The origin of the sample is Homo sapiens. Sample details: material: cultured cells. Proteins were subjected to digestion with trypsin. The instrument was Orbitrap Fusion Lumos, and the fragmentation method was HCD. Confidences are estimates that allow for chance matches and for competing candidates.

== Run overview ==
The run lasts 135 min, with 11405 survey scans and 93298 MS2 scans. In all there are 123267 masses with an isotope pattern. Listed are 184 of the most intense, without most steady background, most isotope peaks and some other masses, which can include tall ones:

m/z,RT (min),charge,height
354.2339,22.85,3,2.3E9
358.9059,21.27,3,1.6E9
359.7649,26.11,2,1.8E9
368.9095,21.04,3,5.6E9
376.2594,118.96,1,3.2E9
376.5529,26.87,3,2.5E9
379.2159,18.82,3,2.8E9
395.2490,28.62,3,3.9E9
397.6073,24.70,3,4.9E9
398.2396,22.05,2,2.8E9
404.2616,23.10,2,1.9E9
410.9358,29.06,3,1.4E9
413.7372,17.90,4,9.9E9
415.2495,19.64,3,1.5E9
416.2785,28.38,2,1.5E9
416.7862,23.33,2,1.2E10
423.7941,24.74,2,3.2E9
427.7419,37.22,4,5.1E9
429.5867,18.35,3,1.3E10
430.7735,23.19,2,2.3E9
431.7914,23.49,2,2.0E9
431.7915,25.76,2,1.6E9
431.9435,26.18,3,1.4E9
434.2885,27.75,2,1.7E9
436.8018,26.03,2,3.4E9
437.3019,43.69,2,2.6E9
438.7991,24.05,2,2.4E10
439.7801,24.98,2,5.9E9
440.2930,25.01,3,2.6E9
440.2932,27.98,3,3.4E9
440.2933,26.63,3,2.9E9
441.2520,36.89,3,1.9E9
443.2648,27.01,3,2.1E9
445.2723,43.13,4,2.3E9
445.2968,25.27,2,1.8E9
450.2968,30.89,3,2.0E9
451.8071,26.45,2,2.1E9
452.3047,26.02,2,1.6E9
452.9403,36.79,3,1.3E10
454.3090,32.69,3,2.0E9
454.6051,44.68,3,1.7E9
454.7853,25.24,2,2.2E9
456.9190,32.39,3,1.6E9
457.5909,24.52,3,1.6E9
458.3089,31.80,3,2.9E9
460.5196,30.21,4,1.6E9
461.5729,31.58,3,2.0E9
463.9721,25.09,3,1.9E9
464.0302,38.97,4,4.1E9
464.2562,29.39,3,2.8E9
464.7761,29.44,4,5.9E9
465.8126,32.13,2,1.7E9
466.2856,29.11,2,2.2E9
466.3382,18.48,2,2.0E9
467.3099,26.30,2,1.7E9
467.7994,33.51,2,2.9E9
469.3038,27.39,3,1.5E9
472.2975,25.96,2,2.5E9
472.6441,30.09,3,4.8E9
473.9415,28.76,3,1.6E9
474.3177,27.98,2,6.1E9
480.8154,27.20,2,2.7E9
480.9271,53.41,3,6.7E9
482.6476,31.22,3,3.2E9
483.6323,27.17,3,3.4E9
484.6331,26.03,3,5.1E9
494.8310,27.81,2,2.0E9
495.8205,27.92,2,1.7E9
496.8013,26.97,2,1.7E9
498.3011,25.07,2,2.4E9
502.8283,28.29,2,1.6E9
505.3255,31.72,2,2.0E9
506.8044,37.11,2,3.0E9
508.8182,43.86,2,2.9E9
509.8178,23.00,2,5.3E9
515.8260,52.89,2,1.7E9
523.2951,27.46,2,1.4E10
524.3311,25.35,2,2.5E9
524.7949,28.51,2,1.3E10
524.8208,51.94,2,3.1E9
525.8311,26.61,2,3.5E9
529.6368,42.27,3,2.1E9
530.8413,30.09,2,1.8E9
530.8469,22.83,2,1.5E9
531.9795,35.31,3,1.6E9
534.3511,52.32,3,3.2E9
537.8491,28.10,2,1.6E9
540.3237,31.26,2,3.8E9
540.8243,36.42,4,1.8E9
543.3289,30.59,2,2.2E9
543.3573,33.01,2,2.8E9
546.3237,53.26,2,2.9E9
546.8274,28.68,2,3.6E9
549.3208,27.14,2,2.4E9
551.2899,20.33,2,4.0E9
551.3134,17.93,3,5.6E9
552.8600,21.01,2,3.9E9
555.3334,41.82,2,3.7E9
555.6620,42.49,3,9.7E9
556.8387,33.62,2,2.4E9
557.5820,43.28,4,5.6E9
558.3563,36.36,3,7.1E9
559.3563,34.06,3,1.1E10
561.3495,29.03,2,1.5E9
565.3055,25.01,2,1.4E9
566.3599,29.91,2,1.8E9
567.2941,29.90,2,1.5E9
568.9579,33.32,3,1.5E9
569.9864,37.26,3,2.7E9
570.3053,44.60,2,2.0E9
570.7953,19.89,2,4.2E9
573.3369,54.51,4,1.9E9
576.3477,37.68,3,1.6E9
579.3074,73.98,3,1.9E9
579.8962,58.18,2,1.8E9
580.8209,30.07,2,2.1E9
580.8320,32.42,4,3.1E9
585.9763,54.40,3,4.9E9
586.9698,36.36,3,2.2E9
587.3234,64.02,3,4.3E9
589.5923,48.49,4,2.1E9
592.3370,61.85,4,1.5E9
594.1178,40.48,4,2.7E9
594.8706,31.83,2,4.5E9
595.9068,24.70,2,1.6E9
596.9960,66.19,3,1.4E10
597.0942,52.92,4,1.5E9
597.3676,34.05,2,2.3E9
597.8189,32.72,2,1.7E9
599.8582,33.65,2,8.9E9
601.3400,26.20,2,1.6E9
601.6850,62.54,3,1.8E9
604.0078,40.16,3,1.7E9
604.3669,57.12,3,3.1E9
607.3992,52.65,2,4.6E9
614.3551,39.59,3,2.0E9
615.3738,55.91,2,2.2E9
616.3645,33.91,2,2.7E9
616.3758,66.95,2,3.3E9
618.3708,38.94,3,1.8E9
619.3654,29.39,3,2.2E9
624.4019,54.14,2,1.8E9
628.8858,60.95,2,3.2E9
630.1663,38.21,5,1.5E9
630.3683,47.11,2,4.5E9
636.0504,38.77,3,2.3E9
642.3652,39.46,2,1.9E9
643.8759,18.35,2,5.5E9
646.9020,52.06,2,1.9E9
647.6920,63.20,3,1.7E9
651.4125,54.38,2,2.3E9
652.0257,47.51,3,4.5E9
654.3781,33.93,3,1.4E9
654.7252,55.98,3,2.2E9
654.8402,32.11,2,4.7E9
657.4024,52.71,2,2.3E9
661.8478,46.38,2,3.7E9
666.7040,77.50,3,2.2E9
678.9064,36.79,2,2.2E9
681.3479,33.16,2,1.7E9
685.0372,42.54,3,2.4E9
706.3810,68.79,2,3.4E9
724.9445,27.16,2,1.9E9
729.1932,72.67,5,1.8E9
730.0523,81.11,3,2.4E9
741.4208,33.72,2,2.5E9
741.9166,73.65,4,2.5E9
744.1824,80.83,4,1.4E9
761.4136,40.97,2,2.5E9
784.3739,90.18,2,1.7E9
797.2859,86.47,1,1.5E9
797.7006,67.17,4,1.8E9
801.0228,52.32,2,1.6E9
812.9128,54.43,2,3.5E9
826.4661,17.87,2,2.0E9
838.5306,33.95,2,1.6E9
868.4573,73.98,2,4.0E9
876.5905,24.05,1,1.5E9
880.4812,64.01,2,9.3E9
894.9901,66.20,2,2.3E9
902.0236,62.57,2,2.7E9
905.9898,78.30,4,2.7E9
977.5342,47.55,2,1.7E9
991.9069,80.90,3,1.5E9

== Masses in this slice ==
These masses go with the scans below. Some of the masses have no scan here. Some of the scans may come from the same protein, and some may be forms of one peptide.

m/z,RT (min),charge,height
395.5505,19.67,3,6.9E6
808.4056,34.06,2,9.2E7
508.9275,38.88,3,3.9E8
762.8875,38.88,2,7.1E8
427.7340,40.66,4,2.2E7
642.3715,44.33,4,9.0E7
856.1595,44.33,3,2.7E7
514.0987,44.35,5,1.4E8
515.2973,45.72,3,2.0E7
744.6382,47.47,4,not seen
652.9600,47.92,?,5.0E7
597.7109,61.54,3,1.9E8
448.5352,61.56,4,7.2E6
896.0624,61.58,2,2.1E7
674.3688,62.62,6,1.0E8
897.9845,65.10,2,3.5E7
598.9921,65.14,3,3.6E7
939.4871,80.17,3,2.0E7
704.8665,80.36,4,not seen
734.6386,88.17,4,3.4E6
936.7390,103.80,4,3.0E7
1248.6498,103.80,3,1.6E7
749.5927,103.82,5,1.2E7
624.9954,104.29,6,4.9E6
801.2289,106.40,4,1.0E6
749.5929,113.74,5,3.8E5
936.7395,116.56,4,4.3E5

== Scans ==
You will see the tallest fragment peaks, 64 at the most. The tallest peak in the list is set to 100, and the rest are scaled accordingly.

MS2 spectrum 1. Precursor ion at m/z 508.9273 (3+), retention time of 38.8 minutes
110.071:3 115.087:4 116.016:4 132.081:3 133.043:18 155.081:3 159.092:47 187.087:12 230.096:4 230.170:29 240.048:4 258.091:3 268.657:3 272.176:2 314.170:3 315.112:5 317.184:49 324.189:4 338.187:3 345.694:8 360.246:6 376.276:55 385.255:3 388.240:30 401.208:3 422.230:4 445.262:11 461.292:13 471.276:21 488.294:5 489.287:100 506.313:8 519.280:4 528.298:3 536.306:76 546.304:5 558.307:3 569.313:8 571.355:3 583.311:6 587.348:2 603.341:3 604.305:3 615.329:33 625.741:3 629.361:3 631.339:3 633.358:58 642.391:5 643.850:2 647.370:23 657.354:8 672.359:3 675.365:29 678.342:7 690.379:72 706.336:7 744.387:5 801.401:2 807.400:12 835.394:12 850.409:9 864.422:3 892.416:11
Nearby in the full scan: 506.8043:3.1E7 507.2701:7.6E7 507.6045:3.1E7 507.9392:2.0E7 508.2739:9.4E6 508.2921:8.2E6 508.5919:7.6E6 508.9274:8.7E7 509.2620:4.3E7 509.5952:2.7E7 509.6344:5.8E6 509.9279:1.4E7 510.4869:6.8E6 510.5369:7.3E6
Fragment annotation: 376.28 y1, 536.31 y2, 268.66 y2^2, 633.36 y3, 317.18 y3^2, 690.38 y4, 345.69 y4^2, 850.41 y5, 388.24 b2, 489.29 b3, 675.37 b4, 835.39 b5, 892.42 b6, 519.28 y2-17, 471.28 b3-18, 657.35 b4-18, 360.25 a2, 461.29 a3, 647.37 a4, 807.40 a5, 864.42 a6, 155.08 internal GP, 230.10 internal PC[Carbamidomethyl]-28, 258.09 internal PC[Carbamidomethyl], 315.11 internal C[Carbamidomethyl]GP, 133.04 immonium C(cam), 159.09 immonium W, 230.17 cleaved tag
Proposed sequence: [TMT6plex]-SATWC[Carbamidomethyl]GPC[Carbamidomethyl]K[TMT6plex]
Posterior probability: 99%

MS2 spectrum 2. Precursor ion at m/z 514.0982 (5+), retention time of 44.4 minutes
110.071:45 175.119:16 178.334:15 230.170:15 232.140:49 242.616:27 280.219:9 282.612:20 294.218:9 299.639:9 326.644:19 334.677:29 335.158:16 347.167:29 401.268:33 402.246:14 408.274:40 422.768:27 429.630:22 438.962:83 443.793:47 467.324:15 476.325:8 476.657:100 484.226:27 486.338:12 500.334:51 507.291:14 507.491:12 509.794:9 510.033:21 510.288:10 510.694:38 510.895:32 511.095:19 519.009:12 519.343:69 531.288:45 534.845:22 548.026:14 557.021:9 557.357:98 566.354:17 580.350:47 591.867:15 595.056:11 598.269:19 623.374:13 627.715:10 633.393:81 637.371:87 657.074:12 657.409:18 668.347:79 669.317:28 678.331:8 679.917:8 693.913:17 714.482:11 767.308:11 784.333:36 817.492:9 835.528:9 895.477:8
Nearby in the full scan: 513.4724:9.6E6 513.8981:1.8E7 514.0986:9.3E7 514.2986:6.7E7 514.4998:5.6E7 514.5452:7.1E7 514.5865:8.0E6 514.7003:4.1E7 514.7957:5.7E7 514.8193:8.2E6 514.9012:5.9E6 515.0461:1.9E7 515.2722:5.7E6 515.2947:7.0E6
Fragment annotation: 175.12 y1, 232.14 y2, 347.17 y3, 484.23 y4, 242.62 y4^2, 598.27 y5, 299.64 y5^2, 335.16 y6^2, 784.33 y7, 294.22 b1^2, 422.77 b4^2, 401.27 b5^3, 438.96 b6^3, 714.48 b7^2, 476.66 b7^3, 519.34 b8^3, 835.53 b9^2, 557.36 b9^3, 595.06 b10^3, 633.39 b11^3, 657.07 b12^3, 326.64 y6-17^2, 767.31 y7-17, 510.69 p-17^5, 657.41 internal ADK[TMT6plex]L, 110.07 immonium H, 230.17 cleaved tag, 510.90 p-17^5 iso1, 511.10 p-17^5 iso2
Proposed sequence: [TMT6plex]-K[TMT6plex]AADK[TMT6plex]LIQNLDANHDGR
Posterior probability: 99%

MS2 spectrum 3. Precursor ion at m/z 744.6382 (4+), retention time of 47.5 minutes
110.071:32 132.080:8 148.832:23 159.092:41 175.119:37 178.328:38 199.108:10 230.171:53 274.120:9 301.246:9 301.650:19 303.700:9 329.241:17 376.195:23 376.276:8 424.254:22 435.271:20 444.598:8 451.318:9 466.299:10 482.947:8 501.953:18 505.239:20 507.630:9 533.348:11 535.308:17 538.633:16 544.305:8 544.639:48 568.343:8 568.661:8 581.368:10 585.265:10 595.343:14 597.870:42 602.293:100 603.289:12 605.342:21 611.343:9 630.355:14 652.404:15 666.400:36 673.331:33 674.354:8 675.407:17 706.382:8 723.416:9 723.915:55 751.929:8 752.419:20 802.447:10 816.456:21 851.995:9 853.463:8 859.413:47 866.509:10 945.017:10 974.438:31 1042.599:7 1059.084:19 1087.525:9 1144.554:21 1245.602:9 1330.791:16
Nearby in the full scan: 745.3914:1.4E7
Fragment annotation: 175.12 y1, 376.20 y3, 505.24 y4, 602.29 y5, 301.65 y5^2, 673.33 y6, 859.41 y7, 974.44 y8, 1087.53 y9, 1144.55 y10, 1245.60 y11, 329.24 b1, 466.30 b2, 595.34 b3, 533.35 b5^2, 597.87 b6^2, 666.40 b7^2, 444.60 b7^3, 723.92 b8^2, 482.95 b8^3, 752.42 b9^2, 501.95 b9^3, 816.46 b10^2, 544.64 b10^3, 611.34 b12^3, 945.02 b13^2, 630.36 b13^3, 1059.08 b15^2, 706.38 b15^3, 585.27 y5-17, 301.25 a1, 110.07 immonium H, 159.09 immonium W, 230.17 cleaved tag
Proposed sequence: [TMT6plex]-VHELK[TMT6plex]EHN[Deamidated]GQVTGIDWAPESNR
Posterior probability: 98%

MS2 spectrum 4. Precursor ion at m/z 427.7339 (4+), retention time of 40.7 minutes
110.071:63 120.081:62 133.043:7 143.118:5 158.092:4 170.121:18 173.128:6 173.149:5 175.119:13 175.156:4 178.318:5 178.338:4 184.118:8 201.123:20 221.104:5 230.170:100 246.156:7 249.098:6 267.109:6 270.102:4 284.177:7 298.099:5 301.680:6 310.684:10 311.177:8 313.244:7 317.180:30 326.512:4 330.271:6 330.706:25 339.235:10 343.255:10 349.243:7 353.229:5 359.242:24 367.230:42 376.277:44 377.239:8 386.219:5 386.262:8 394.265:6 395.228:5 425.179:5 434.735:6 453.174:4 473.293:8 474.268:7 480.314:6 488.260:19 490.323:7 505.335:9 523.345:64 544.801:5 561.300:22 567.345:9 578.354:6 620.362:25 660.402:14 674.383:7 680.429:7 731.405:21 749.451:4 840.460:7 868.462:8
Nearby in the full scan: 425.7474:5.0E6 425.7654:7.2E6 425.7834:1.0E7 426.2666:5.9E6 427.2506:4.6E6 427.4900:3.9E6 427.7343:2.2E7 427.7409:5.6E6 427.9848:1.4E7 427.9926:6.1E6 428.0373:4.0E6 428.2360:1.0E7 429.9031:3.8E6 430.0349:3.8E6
Fragment annotation: 175.12 y1, 246.16 y2, 359.24 y3, 474.27 y4, 561.30 y5, 674.38 y6, 731.41 y7, 868.46 y8, 434.74 y8^2, 367.23 b1, 184.12 b1^2, 480.31 b2, 567.35 b3, 284.18 b3^2, 680.43 b4, 840.46 b5, 326.51 b6^3, 488.26 b11^3, 158.09 y1-17, 339.24 a1, 110.07 immonium H, 133.04 immonium C(cam), 230.17 cleaved tag
Proposed sequence: [TMT6plex]-HLSLC[Carbamidomethyl]HGLSDLAR
Posterior probability: 99%

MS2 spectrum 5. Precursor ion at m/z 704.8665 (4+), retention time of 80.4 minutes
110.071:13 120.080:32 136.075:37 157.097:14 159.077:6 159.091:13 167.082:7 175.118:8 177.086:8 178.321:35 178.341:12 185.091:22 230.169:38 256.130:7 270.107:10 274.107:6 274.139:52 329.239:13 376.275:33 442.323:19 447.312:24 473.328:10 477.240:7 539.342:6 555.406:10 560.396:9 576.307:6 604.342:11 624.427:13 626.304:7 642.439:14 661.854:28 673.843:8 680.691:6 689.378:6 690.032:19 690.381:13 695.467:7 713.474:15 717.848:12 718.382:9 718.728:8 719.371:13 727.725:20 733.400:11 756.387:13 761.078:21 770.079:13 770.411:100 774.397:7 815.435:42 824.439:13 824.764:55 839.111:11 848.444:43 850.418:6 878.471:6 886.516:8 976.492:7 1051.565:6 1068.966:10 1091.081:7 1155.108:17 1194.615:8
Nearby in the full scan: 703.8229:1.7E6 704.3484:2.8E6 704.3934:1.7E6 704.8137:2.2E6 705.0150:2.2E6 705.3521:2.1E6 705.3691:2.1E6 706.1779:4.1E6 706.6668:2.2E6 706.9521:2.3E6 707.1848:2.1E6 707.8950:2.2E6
Fragment annotation: 177.09 y2, 274.14 y3, 848.44 y8, 690.38 y12^2, 604.34 b6^2, 661.85 b7^2, 719.37 b8^2, 850.42 b10^2, 690.03 b13^3, 1091.08 b14^2, 727.73 b14^3, 1155.11 b15^2, 770.41 b15^3, 824.76 b16^3, 159.08 y2-18, 256.13 y3-18, 976.49 b12-17^2, 157.10 internal PS-28, 167.08 internal PS-18, 185.09 internal PS, 120.08 immonium F, 136.08 immonium Y, 230.17 cleaved tag
Proposed sequence: [TMT6plex]-EYQAK[TMT6plex]EN[Deamidated]DFDRLVLQYAPSA
Posterior probability: 95%

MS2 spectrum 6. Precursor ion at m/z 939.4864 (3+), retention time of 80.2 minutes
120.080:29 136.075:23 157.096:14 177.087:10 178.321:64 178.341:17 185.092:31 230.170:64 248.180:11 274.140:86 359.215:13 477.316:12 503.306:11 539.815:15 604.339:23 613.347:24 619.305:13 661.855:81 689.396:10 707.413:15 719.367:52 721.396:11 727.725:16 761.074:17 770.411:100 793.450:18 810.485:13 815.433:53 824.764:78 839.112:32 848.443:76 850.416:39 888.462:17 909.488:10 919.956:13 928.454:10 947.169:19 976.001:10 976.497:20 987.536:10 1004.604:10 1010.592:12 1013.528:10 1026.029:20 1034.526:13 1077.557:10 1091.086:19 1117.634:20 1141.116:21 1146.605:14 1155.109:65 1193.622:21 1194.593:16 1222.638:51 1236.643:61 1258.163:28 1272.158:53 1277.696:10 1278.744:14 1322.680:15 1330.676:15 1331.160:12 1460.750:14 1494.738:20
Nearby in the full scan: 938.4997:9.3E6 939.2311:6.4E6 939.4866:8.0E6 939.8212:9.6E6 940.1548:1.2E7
The same neutral mass as scan 5, at another charge and at about the same time. Shared peaks include that scan's b7^2, b8^2, b10^2, b14^2, b15^2, y2, y3 and y8.
Fragment annotation: 177.09 y2, 274.14 y3, 848.44 y8, 1117.63 y10, 1494.74 y13, 359.22 b1, 539.82 b5^2, 604.34 b6^2, 1322.68 b7, 661.86 b7^2, 719.37 b8^2, 850.42 b10^2, 928.45 b11^2, 1034.53 b13^2, 1091.09 b14^2, 1155.11 b15^2, 1236.64 b16^2, 1272.16 b17^2, 919.96 b11-17^2, 976.00 b12-18^2, 976.50 b12-17^2, 1026.03 b13-17^2, 1146.61 b15-17^2, 157.10 internal PS-28, 185.09 internal PS, 120.08 immonium F, 136.08 immonium Y, 230.17 cleaved tag
Proposed sequence: [TMT6plex]-EYQAK[TMT6plex]EN[Deamidated]DFDRLVLQYAPSA
Posterior probability: 99%

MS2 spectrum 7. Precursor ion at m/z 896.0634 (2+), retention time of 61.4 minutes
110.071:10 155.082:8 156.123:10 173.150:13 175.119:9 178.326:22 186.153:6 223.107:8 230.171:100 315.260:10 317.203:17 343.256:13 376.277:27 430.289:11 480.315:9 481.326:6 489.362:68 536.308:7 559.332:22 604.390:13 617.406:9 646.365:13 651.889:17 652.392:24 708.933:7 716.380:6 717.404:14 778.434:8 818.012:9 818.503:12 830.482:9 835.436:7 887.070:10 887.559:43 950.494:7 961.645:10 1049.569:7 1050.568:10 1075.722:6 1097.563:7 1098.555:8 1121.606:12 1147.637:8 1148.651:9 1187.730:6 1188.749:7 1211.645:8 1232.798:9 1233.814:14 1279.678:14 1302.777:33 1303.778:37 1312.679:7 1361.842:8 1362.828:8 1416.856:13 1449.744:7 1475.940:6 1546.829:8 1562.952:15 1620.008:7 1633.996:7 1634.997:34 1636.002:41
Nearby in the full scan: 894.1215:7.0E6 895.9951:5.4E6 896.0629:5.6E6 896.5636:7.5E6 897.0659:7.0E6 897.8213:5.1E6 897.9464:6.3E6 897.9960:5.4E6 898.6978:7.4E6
Fragment annotation: 376.28 y1, 489.36 y2, 604.39 y3, 961.65 y4, 1232.80 y7, 1361.84 y8, 317.20 b1, 430.29 b2, 559.33 b3, 646.37 b4, 717.40 b5, 830.48 b6, 1187.73 b7, 1302.78 b8, 651.89 b8^2, 887.07 p-18^2, 887.56 p-17^2, 230.17 cleaved tag, 652.39 b8^2 iso1, 1303.78 b8 iso1
Proposed sequence: [TMT6plex]-SLESALK[TMT6plex]DLK[TMT6plex]
Posterior probability: 99%

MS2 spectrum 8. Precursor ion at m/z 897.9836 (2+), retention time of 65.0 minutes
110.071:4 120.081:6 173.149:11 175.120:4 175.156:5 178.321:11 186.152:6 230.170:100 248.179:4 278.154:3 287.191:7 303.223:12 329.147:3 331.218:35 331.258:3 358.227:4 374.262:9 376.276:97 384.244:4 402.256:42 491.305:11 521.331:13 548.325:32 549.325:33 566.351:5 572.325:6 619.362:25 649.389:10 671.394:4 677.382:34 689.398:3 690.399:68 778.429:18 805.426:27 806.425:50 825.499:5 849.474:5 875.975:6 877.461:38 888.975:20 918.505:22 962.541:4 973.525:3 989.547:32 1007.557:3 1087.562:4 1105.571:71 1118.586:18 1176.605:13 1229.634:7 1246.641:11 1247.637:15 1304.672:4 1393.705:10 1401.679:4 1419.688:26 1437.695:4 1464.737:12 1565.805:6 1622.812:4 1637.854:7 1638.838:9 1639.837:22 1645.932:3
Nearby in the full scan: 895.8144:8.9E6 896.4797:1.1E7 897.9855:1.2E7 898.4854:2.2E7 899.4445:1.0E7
Fragment annotation: 376.28 y1, 491.31 y2, 548.33 y3, 619.36 y4, 690.40 y5, 805.43 y6, 918.51 y7, 989.55 y8, 1118.59 y9, 1246.64 y10, 1393.71 y11, 1464.74 y12, 331.22 b1, 402.26 b2, 549.33 b3, 677.38 b4, 806.43 b5, 877.46 b6, 1105.57 b8, 1176.61 b9, 1247.64 b10, 1304.67 b11, 1419.69 b12, 384.24 b2-18, 973.53 b7-17, 1087.56 b8-18, 1229.63 b10-18, 1401.68 b12-18, 303.22 a1, 374.26 a2, 521.33 a3, 649.39 a4, 778.43 a5, 888.98 p-18^2, 329.15 internal QEA, 120.08 immonium F, 230.17 cleaved tag
Proposed sequence: [TMT6plex]-TAFQEALDAAGDK[TMT6plex]
Posterior probability: 99%

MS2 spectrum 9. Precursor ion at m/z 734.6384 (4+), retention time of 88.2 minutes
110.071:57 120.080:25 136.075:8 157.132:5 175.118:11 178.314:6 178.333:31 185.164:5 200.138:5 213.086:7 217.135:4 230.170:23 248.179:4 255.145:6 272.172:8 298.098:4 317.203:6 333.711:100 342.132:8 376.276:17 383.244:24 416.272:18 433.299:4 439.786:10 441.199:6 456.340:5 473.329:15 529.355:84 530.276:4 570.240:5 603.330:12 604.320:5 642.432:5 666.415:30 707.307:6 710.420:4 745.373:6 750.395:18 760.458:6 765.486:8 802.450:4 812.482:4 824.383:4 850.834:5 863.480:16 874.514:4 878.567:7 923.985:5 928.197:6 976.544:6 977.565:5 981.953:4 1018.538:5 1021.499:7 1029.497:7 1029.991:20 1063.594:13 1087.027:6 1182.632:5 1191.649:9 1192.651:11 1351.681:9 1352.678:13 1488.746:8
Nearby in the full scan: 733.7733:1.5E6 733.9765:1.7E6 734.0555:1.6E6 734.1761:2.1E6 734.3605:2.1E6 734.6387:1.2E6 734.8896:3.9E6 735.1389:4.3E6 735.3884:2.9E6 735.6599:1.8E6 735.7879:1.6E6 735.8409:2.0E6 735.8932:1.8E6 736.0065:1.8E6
Fragment annotation: 175.12 y1, 272.17 y2, 603.33 y5, 750.40 y6, 863.48 y7, 1063.59 y9, 1191.65 y10, 1351.68 y11, 1488.75 y12, 1029.50 y17^2, 317.20 b1, 416.27 b2, 529.36 b3, 666.42 b4, 333.71 b4^2, 765.49 b5, 383.24 b5^2, 878.57 b6, 439.79 b6^2, 255.15 y2-17, 213.09 internal PD, 298.10 internal HC[Carbamidomethyl], 342.13 internal PDE, 441.20 internal PDEV, 570.24 internal PDEVE, 110.07 immonium H, 120.08 immonium F, 230.17 cleaved tag, 1192.65 y10 iso1, 1352.68 y11 iso1
Proposed sequence: [TMT6plex]-SVIHVLPDEVEHC[Carbamidomethyl]QSILFSMLPR
Posterior probability: 99%

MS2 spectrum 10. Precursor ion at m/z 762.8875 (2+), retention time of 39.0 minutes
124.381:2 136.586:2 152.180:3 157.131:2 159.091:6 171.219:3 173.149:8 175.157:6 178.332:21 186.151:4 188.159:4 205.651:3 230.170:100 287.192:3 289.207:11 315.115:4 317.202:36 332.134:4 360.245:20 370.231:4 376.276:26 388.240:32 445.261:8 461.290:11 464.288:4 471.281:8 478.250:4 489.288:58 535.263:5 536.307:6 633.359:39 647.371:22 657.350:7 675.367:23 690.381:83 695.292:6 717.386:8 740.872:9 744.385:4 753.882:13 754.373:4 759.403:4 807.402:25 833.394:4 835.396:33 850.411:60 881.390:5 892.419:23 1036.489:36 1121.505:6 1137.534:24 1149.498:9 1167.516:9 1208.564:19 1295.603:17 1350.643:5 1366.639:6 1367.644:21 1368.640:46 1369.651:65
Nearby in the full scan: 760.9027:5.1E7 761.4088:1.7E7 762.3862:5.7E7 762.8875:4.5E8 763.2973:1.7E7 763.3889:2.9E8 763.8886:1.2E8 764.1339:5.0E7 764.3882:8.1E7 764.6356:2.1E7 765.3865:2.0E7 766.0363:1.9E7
The same neutral mass as scan 1, at another charge and at about the same time. Recurring here: scan 1's b4, b5, b6, y1, y2, y3, y4 and y5.
Fragment annotation: 376.28 y1, 536.31 y2, 633.36 y3, 690.38 y4, 850.41 y5, 1036.49 y6, 1137.53 y7, 1208.56 y8, 317.20 b1, 388.24 b2, 489.29 b3, 675.37 b4, 835.40 b5, 892.42 b6, 1149.50 b8, 370.23 b2-18, 471.28 b3-18, 657.35 b4-18, 289.21 a1, 360.25 a2, 461.29 a3, 647.37 a4, 807.40 a5, 1121.51 a8, 753.88 p-18^2, 754.37 p-17^2, 159.09 immonium W, 230.17 cleaved tag
Proposed sequence: [TMT6plex]-SATWC[Carbamidomethyl]GPC[Carbamidomethyl]K[TMT6plex]
Posterior probability: 99%

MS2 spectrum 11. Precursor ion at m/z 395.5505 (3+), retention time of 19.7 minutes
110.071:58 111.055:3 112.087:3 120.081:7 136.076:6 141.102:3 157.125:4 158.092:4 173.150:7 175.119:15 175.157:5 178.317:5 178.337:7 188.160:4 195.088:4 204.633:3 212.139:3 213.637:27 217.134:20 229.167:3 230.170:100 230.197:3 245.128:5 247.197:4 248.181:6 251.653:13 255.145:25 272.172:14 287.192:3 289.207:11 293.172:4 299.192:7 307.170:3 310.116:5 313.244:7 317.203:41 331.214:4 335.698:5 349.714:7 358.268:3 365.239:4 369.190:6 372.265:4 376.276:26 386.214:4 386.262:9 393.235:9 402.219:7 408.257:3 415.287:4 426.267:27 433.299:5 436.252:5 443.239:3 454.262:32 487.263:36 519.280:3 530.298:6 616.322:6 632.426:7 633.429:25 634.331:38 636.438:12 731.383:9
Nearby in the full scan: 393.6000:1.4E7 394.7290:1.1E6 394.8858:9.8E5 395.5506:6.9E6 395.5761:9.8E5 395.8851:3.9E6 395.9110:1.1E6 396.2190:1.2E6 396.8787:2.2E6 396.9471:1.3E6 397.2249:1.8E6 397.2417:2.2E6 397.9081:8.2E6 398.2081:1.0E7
Fragment annotation: 175.12 y1, 272.17 y2, 386.21 y3, 487.26 y4, 634.33 y5, 731.38 y6, 317.20 b1, 454.26 b2, 158.09 y1-17, 255.15 y2-17, 369.19 y3-17, 616.32 y5-18, 436.25 b2-18, 289.21 a1, 426.27 a2, 217.13 internal PF-28, 245.13 internal PF, 110.07 immonium H, 112.09 immonium R-17, 120.08 immonium F, 230.17 cleaved tag
Proposed sequence: [TMT6plex]-SHPFTNPR
Posterior probability: 99%

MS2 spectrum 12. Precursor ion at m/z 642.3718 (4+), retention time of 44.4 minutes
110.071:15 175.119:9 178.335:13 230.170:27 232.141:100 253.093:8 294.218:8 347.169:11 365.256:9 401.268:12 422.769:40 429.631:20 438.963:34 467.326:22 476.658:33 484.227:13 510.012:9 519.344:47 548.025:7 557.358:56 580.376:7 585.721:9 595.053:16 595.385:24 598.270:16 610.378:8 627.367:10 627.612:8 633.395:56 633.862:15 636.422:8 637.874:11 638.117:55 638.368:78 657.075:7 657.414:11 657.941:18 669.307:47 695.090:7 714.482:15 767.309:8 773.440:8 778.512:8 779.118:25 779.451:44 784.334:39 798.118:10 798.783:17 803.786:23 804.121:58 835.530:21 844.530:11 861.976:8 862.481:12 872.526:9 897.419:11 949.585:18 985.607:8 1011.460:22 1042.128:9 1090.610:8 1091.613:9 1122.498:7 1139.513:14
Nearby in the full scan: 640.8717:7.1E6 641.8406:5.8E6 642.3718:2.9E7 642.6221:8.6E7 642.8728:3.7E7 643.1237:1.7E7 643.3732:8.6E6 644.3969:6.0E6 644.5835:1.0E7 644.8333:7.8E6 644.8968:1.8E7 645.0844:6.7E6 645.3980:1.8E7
Same neutral mass as scan 2, at another charge and at about the same time. Recurring here: that scan's b11^3, b12^3, y1, y2, y3, y4, y5 and y7.
Fragment annotation: 175.12 y1, 232.14 y2, 347.17 y3, 484.23 y4, 598.27 y5, 669.31 y6, 784.33 y7, 897.42 y8, 1011.46 y9, 1139.51 y10, 861.98 y13^2, 294.22 b1^2, 365.26 b3^2, 844.53 b4, 422.77 b4^2, 401.27 b5^3, 657.94 b6^2, 438.96 b6^3, 714.48 b7^2, 476.66 b7^3, 778.51 b8^2, 519.34 b8^3, 835.53 b9^2, 557.36 b9^3, 595.05 b10^3, 949.59 b11^2, 633.40 b11^3, 657.08 b12^3, 1042.13 b13^2, 695.09 b13^3, 779.12 b15^3, 798.12 b16^3, 767.31 y7-17, 1122.50 y10-17, 637.87 p-18^4, 638.12 p-17^4, 253.09 internal HD, 657.41 internal ADK[TMT6plex]L, 110.07 immonium H, 230.17 cleaved tag, 595.39 b10^3 iso1, 638.37 p-17^4 iso1, 779.45 b15^3 iso1, 862.48 y13^2 iso1
Proposed sequence: [TMT6plex]-K[TMT6plex]AADK[TMT6plex]LIQNLDANHDGR
Posterior probability: 99%

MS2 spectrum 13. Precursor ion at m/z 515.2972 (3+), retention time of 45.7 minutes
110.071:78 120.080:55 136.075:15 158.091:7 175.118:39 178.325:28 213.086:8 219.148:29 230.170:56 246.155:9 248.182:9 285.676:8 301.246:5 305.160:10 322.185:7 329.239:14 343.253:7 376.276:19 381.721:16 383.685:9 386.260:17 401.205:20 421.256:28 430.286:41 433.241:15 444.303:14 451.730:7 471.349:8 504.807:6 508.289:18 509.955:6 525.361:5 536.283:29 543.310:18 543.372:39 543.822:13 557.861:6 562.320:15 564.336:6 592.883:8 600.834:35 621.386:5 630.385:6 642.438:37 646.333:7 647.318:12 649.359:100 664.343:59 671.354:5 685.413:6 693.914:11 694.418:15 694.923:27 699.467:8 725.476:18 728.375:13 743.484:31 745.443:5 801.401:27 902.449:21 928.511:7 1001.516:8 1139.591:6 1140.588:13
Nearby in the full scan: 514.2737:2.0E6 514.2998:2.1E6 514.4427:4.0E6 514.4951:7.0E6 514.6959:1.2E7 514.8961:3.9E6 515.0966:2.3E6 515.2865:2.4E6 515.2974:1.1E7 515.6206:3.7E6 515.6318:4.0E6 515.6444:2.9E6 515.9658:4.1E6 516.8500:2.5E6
Fragment annotation: 175.12 y1, 322.19 y2, 421.26 y3, 536.28 y4, 664.34 y5, 801.40 y6, 401.21 y6^2, 902.45 y7, 451.73 y7^2, 1001.52 y8, 329.24 b1, 430.29 b2, 543.37 b3, 642.44 b4, 743.48 b5, 504.81 b7^2, 562.32 b8^2, 158.09 y1-17, 305.16 y2-17, 646.33 y5-18, 647.32 y5-17, 525.36 b3-18, 725.48 b5-18, 301.25 a1, 110.07 immonium H, 120.08 immonium F, 230.17 cleaved tag
Proposed sequence: [TMT6plex]-VTIVTHQDVFR
Posterior probability: 99%

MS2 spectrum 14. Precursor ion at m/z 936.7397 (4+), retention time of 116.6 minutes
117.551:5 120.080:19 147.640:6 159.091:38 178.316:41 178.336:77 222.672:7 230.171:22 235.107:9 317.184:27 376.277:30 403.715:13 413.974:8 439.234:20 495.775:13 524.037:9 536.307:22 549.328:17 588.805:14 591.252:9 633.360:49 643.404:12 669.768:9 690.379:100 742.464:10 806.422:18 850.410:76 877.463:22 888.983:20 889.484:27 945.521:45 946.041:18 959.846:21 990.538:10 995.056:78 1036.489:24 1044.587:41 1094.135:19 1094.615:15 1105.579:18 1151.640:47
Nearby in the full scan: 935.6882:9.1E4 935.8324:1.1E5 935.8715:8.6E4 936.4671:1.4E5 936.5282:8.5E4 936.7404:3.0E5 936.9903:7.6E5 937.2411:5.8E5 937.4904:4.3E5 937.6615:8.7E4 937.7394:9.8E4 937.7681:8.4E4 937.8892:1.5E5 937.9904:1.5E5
Against scan 8, the neutral mass is about 1948.98 Da heavier. Recurring here: scan 8's b3, b5, b6, b8 and y1.
Fragment annotation: 376.28 y1, 536.31 y2, 633.36 y3, 317.18 y3^2, 690.38 y4, 850.41 y5, 1036.49 y6, 549.33 b3, 806.42 b5, 877.46 b6, 990.54 b7, 1105.58 b8, 888.98 b13^2, 945.52 b14^2, 995.06 b15^2, 1044.59 b16^2, 1094.14 b17^2, 1151.64 b18^2, 235.11 internal FS, 120.08 immonium F, 159.09 immonium W, 230.17 cleaved tag, 889.48 b13^2 iso1
Proposed sequence: [TMT6plex]-TAFQEALDAAGDK[TMT6plex]LVVVDFSATWC[Carbamidomethyl]GPC[Carbamidomethyl]K[TMT6plex]
Posterior probability: 99%

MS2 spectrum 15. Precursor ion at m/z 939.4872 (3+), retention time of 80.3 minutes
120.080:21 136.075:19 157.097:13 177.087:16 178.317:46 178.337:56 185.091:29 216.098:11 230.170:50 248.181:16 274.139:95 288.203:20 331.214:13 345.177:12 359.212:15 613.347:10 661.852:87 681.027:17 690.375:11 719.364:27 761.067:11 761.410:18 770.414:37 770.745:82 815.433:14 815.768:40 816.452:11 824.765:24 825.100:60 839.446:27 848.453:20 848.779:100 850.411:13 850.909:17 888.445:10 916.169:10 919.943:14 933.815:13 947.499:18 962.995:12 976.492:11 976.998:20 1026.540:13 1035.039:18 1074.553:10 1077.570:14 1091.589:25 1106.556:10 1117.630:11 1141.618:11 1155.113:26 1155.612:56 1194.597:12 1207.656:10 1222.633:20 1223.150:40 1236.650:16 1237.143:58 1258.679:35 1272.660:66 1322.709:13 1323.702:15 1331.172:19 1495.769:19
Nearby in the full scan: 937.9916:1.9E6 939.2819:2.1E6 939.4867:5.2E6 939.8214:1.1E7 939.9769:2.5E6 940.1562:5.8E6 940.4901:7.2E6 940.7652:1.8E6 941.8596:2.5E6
Same precursor as scan 6 and at about the same time. Shared peaks include scan 6's b8^2, b10^2, b15^2, b16^2, y2, y3, y8 and y10.
Fragment annotation: 177.09 y2, 274.14 y3, 345.18 y4, 848.45 y8, 1117.63 y10, 690.38 y12^2, 359.21 b1, 1207.66 b6, 1322.71 b7, 661.85 b7^2, 719.36 b8^2, 850.41 b10^2, 1155.11 b15^2, 1236.65 b16^2, 919.94 b11-17^2, 976.49 b12-17^2, 331.21 a1, 933.82 p-17^3, 120.08 immonium F, 136.08 immonium Y, 230.17 cleaved tag, 850.91 b10^2 iso1, 977.00 b12-17^2 iso1, 1155.61 b15^2 iso1, 1323.70 b7 iso1
Proposed sequence: [TMT6plex]-EYQAK[TMT6plex]EN[Deamidated]DFDRLVLQYAPSA
Posterior probability: 95%

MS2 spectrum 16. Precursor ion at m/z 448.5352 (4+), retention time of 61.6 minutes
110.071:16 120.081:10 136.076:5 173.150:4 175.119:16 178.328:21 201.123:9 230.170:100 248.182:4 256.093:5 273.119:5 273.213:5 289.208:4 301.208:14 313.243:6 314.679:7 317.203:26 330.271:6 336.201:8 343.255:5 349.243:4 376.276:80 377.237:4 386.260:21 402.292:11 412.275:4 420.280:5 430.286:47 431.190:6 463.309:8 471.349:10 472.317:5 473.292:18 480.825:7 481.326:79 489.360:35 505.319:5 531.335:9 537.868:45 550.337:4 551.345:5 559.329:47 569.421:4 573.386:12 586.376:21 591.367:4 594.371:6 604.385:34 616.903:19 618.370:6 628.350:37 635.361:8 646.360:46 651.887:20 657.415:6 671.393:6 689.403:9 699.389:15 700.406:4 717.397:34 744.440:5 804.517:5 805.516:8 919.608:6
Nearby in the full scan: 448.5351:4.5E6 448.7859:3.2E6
Same neutral mass as scan 7, at another charge and at about the same time. Recurring here: that scan's b2, b3, b4, b5, b8^2, y1, y2 and y3.
Fragment annotation: 376.28 y1, 489.36 y2, 604.39 y3, 481.33 y4^2, 537.87 y5^2, 573.39 y6^2, 616.90 y7^2, 317.20 b1, 430.29 b2, 559.33 b3, 646.36 b4, 717.40 b5, 594.37 b7^2, 651.89 b8^2, 471.35 y2-18, 586.38 y3-18, 472.32 y4-18^2, 412.28 b2-18, 628.35 b4-18, 699.39 b5-18, 289.21 a1, 402.29 a2, 531.34 a3, 618.37 a4, 689.40 a5, 473.29 internal K[TMT6plex]D, 657.42 internal ALK[TMT6plex]D, 230.17 cleaved tag
Proposed sequence: [TMT6plex]-SLESALK[TMT6plex]DLK[TMT6plex]
Posterior probability: 99%

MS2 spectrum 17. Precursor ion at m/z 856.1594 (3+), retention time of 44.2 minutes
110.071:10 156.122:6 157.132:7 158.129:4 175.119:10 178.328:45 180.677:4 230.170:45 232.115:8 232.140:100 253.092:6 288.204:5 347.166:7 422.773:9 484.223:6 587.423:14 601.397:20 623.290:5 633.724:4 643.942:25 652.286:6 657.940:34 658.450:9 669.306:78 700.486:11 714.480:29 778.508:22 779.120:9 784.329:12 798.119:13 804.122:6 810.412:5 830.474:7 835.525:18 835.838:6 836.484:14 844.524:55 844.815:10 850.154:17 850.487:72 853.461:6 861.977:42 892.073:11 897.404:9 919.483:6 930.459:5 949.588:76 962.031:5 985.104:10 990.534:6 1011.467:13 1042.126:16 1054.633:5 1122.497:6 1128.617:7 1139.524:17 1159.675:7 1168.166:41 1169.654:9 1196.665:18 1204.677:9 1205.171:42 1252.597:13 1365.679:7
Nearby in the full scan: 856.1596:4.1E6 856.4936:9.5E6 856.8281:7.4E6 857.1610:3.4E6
Same neutral mass as scan 12, in a different charge state and at about the same time. Recurring here: scan 12's y3, y4, y6, y7, y8, y9, y10 and y13^2.
Fragment annotation: 175.12 y1, 232.14 y2, 347.17 y3, 484.22 y4, 669.31 y6, 784.33 y7, 897.40 y8, 1011.47 y9, 1139.52 y10, 1252.60 y11, 1365.68 y12, 861.98 y13^2, 919.48 y14^2, 990.53 y16^2, 587.42 b1, 844.52 b4, 422.77 b4^2, 601.40 b5^2, 657.94 b6^2, 714.48 b7^2, 778.51 b8^2, 835.53 b9^2, 892.07 b10^2, 949.59 b11^2, 985.10 b12^2, 1042.13 b13^2, 1168.17 b15^2, 1196.67 b16^2, 652.29 y6-17, 1122.50 y10-17, 853.46 y13-17^2, 1159.68 b15-17^2, 850.15 p-18^3, 850.49 p-17^3, 253.09 internal HD, 110.07 immonium H, 230.17 cleaved tag
Proposed sequence: [TMT6plex]-K[TMT6plex]AADK[TMT6plex]LIQNLDANHDGR
Posterior probability: 99%

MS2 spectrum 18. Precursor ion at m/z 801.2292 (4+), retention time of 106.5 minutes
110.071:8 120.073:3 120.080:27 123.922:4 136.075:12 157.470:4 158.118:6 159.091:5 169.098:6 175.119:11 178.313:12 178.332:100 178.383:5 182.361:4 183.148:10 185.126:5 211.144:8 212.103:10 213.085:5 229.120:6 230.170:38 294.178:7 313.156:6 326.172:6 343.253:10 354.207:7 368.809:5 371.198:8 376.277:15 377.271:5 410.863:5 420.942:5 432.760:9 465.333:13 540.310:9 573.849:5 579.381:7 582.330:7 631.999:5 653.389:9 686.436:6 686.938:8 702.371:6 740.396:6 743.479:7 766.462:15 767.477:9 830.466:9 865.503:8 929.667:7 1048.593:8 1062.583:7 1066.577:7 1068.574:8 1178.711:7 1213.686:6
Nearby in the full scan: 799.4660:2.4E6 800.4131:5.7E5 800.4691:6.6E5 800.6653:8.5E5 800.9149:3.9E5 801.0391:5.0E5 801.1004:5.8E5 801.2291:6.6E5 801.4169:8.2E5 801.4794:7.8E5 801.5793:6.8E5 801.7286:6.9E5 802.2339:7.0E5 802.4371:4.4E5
Fragment annotation: 376.28 y1, 929.67 y4, 465.33 y4^2, 579.38 y6^2, 686.44 y8^2, 540.31 b2, 653.39 b3, 766.46 b4, 326.17 internal LPD, 120.08 immonium F, 136.08 immonium Y, 230.17 cleaved tag, 686.94 y8^2 iso1
Proposed sequence: [TMT6plex]-YFILPDSLPLDTLLVDVEPK[TMT6plex]VK[TMT6plex]
Posterior probability: 90%

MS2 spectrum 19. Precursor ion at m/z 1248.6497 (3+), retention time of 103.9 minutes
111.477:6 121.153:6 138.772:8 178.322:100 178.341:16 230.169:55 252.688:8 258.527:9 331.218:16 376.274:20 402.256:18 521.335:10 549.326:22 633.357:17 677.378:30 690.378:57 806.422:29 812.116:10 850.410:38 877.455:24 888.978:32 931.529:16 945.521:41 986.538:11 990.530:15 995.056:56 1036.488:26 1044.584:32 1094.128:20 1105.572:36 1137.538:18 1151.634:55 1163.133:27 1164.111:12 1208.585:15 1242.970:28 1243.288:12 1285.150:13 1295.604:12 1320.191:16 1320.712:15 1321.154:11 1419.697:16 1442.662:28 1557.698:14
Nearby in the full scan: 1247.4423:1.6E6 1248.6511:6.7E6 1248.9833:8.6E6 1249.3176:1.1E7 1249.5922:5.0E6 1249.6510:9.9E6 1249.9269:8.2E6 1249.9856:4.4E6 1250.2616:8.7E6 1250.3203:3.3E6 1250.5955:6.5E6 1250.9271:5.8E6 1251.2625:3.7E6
Same neutral mass as scan 14, at another charge, but 13 min earlier. Recurring here: that scan's b16^2, b17^2, b18^2, y1, y3, y4, y5 and y6.
Fragment annotation: 376.27 y1, 633.36 y3, 690.38 y4, 850.41 y5, 1036.49 y6, 1137.54 y7, 1208.59 y8, 1295.60 y9, 1442.66 y10, 1557.70 y11, 1163.13 y16^2, 1320.19 y20^2, 331.22 b1, 402.26 b2, 549.33 b3, 677.38 b4, 806.42 b5, 877.46 b6, 1105.57 b8, 1419.70 b12, 888.98 b13^2, 945.52 b14^2, 995.06 b15^2, 1044.58 b16^2, 1094.13 b17^2, 1151.63 b18^2, 986.54 b15-17^2, 1242.97 p-17^3, 230.17 cleaved tag
Proposed sequence: [TMT6plex]-TAFQEALDAAGDK[TMT6plex]LVVVDFSATWC[Carbamidomethyl]GPC[Carbamidomethyl]K[TMT6plex]
Posterior probability: 99%

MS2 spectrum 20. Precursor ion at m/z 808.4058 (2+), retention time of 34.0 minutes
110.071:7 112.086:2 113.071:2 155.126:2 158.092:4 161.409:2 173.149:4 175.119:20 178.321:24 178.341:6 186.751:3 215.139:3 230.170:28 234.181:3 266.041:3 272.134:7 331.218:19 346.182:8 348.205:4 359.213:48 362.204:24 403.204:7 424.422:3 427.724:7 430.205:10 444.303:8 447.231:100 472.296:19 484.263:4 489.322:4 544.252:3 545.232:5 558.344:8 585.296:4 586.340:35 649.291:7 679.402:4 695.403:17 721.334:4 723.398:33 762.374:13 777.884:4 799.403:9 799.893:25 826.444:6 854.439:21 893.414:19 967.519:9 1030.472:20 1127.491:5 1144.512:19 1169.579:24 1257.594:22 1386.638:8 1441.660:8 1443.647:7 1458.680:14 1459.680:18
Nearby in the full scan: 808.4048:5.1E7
Fragment annotation: 175.12 y1, 346.18 y3, 447.23 y4, 649.29 y6, 762.37 y7, 893.41 y8, 1030.47 y9, 1144.51 y10, 1257.59 y11, 359.21 b1, 472.30 b2, 586.34 b3, 723.40 b4, 854.44 b5, 967.52 b6, 484.26 b6^2, 1169.58 b8, 585.30 b8^2, 158.09 y1-17, 272.13 y2-17, 430.21 y4-17, 544.25 y5-18, 545.23 y5-17, 1127.49 y10-17, 331.22 a1, 444.30 a2, 558.34 a3, 695.40 a4, 826.44 a5, 799.40 p-18^2, 799.89 p-17^2, 110.07 immonium H, 112.09 immonium R-17, 230.17 cleaved tag
Proposed sequence: [TMT6plex]-ELNHMLSDTGNR
Posterior probability: 99%

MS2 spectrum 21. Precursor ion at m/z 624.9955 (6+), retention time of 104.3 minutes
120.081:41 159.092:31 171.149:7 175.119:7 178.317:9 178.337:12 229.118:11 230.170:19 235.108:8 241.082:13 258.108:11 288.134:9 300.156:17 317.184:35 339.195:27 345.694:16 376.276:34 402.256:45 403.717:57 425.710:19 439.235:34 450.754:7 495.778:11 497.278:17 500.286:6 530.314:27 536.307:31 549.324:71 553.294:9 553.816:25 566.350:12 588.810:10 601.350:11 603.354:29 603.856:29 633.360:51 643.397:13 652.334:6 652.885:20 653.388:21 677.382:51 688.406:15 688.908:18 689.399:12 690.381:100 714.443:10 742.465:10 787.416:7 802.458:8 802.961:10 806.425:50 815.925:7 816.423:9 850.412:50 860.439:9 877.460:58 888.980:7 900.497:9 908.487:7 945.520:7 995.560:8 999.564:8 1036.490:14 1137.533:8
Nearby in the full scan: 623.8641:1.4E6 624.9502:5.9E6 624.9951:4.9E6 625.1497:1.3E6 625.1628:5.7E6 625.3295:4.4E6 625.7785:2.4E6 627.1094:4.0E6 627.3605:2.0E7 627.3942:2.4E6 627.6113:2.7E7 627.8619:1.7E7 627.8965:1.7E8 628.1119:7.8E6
Fragment annotation: 376.28 y1, 536.31 y2, 633.36 y3, 317.18 y3^2, 690.38 y4, 345.69 y4^2, 850.41 y5, 425.71 y5^2, 1036.49 y6, 1137.53 y7, 402.26 b2, 549.32 b3, 677.38 b4, 806.43 b5, 877.46 b6, 888.98 b13^2, 945.52 b14^2, 860.44 b6-17, 229.12 internal LD, 235.11 internal FS, 258.11 internal QE, 288.13 internal TW, 300.16 internal ALD, 530.31 internal GDK[TMT6plex], 601.35 internal AGDK[TMT6plex], 643.40 internal GDK[TMT6plex]L, 120.08 immonium F, 159.09 immonium W, 230.17 cleaved tag
Proposed sequence: [TMT6plex]-TAFQEALDAAGDK[TMT6plex]LVVVDFSATWC[Carbamidomethyl]GPC[Carbamidomethyl]K[TMT6plex] at M+1
Posterior probability: 99%

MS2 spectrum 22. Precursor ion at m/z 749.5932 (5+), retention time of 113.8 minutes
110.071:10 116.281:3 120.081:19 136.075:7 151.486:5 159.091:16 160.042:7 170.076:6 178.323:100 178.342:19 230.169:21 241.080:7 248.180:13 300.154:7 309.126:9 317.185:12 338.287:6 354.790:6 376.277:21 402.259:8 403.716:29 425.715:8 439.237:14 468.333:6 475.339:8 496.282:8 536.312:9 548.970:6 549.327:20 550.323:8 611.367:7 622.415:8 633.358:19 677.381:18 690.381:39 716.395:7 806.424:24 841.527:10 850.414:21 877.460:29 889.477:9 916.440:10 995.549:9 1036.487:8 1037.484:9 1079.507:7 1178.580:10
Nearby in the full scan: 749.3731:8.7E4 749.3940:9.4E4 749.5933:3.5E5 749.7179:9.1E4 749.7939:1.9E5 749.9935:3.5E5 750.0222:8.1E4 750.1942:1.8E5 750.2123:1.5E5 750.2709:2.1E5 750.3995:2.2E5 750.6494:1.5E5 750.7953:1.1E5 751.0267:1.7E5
Same neutral mass as scan 14, at another charge, but 3 min earlier. Recurring here: that scan's b6, y1, y2, y3, y3^2, y4, y5 and y6.
Fragment annotation: 376.28 y1, 536.31 y2, 633.36 y3, 317.19 y3^2, 690.38 y4, 850.41 y5, 425.72 y5^2, 1036.49 y6, 402.26 b2, 549.33 b3, 677.38 b4, 806.42 b5, 877.46 b6, 300.15 internal ALD, 120.08 immonium F, 159.09 immonium W, 230.17 cleaved tag, 1037.48 y6 iso1
Proposed sequence: [TMT6plex]-TAFQEALDAAGDK[TMT6plex]LVVVDFSATWC[Carbamidomethyl]GPC[Carbamidomethyl]K[TMT6plex]
Posterior probability: 90%

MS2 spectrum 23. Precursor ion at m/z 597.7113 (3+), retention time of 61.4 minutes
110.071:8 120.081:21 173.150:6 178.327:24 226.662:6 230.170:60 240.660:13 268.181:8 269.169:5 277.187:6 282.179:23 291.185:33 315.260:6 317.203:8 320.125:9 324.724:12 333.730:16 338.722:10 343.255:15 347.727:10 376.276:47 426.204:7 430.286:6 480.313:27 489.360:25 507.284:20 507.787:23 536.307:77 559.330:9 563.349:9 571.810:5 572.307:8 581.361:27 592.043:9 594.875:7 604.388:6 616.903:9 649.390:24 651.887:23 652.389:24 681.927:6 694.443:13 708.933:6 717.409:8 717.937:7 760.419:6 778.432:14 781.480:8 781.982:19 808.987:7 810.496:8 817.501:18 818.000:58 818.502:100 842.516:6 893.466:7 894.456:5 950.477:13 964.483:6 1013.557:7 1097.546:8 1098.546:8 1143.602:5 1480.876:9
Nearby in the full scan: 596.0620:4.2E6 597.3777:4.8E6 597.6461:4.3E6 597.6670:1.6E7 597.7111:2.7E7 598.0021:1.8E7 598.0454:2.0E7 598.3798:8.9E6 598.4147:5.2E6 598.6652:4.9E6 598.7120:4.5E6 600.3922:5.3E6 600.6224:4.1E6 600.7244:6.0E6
Same neutral mass as scan 7, at another charge and at about the same time. Shared peaks include that scan's b1, b2, b3, b8^2, y1, y2 and y3.
Fragment annotation: 376.28 y1, 489.36 y2, 604.39 y3, 616.90 y7^2, 317.20 b1, 430.29 b2, 559.33 b3, 651.89 b8^2, 230.17 cleaved tag, 652.39 b8^2 iso1
Proposed sequence: [TMT6plex]-SLESALK[TMT6plex]DLK[TMT6plex]
Posterior probability: 90%

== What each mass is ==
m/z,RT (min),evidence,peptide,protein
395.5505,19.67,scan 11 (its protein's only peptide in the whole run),[TMT6plex]-SHPFTNPR,HEATR5A (rests on one peptide)
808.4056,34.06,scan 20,[TMT6plex]-ELNHMLSDTGNR,S100A16
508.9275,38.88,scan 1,[TMT6plex]-SATWC[Carbamidomethyl]GPC[Carbamidomethyl]K[TMT6plex],TXN
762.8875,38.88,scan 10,[TMT6plex]-SATWC[Carbamidomethyl]GPC[Carbamidomethyl]K[TMT6plex],TXN
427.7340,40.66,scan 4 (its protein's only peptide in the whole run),[TMT6plex]-HLSLC[Carbamidomethyl]HGLSDLAR,CPSF2 (rests on one peptide)
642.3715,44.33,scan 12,[TMT6plex]-K[TMT6plex]AADK[TMT6plex]LIQNLDANHDGR,S100A16
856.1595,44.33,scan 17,[TMT6plex]-K[TMT6plex]AADK[TMT6plex]LIQNLDANHDGR,S100A16
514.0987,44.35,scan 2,[TMT6plex]-K[TMT6plex]AADK[TMT6plex]LIQNLDANHDGR,S100A16
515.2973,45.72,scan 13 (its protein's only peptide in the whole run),[TMT6plex]-VTIVTHQDVFR,GNPTAB (rests on one peptide)
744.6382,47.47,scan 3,[TMT6plex]-VHELK[TMT6plex]EHN[Deamidated]GQVTGIDWAPESNR,ARPC1B
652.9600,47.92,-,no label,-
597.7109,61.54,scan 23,[TMT6plex]-SLESALK[TMT6plex]DLK[TMT6plex],ARPC1B
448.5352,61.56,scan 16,[TMT6plex]-SLESALK[TMT6plex]DLK[TMT6plex],ARPC1B
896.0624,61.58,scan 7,[TMT6plex]-SLESALK[TMT6plex]DLK[TMT6plex],ARPC1B
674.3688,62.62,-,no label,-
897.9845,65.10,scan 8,[TMT6plex]-TAFQEALDAAGDK[TMT6plex],TXN
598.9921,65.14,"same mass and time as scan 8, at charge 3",[TMT6plex]-TAFQEALDAAGDK[TMT6plex],TXN
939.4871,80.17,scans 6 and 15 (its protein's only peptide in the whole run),[TMT6plex]-EYQAK[TMT6plex]EN[Deamidated]DFDRLVLQYAPSA,COPE (rests on one peptide)
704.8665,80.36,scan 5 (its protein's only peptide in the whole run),[TMT6plex]-EYQAK[TMT6plex]EN[Deamidated]DFDRLVLQYAPSA,COPE (rests on one peptide)
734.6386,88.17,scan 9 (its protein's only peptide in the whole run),[TMT6plex]-SVIHVLPDEVEHC[Carbamidomethyl]QSILFSMLPR,PHKA2 (rests on one peptide)
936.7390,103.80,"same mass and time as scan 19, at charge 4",[TMT6plex]-TAFQEALDAAGDK[TMT6plex]LVVVDFSATWC[Carbamidomethyl]GPC[Carbamidomethyl]K[TMT6plex],TXN
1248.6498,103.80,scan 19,[TMT6plex]-TAFQEALDAAGDK[TMT6plex]LVVVDFSATWC[Carbamidomethyl]GPC[Carbamidomethyl]K[TMT6plex],TXN
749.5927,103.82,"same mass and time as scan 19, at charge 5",[TMT6plex]-TAFQEALDAAGDK[TMT6plex]LVVVDFSATWC[Carbamidomethyl]GPC[Carbamidomethyl]K[TMT6plex],TXN
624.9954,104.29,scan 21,[TMT6plex]-TAFQEALDAAGDK[TMT6plex]LVVVDFSATWC[Carbamidomethyl]GPC[Carbamidomethyl]K[TMT6plex] at M+1,TXN
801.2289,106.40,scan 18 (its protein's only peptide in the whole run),[TMT6plex]-YFILPDSLPLDTLLVDVEPK[TMT6plex]VK[TMT6plex],SNRPD1 (rests on one peptide)
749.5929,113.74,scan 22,[TMT6plex]-TAFQEALDAAGDK[TMT6plex]LVVVDFSATWC[Carbamidomethyl]GPC[Carbamidomethyl]K[TMT6plex],TXN
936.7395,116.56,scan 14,[TMT6plex]-TAFQEALDAAGDK[TMT6plex]LVVVDFSATWC[Carbamidomethyl]GPC[Carbamidomethyl]K[TMT6plex],TXN

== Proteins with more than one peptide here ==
- Scans 1, 8, 10, 14, 19, 21 and 22: 3 peptides of Thioredoxin (TXN, P10599). These scans cover residues 9-36 of its 105 residues.
- Scans 2, 12, 17 and 20: 2 peptides of Protein S100-A16 (S100A16, Q96FQ6). These scans cover residues 45-73 of its 103 residues.
- Scans 3, 7, 16 and 23: 2 peptides of Actin-related protein 2/3 complex subunit 1B (ARPC1B, O15143). These scans cover residues 45-66 and 361-370 of its 372 residues.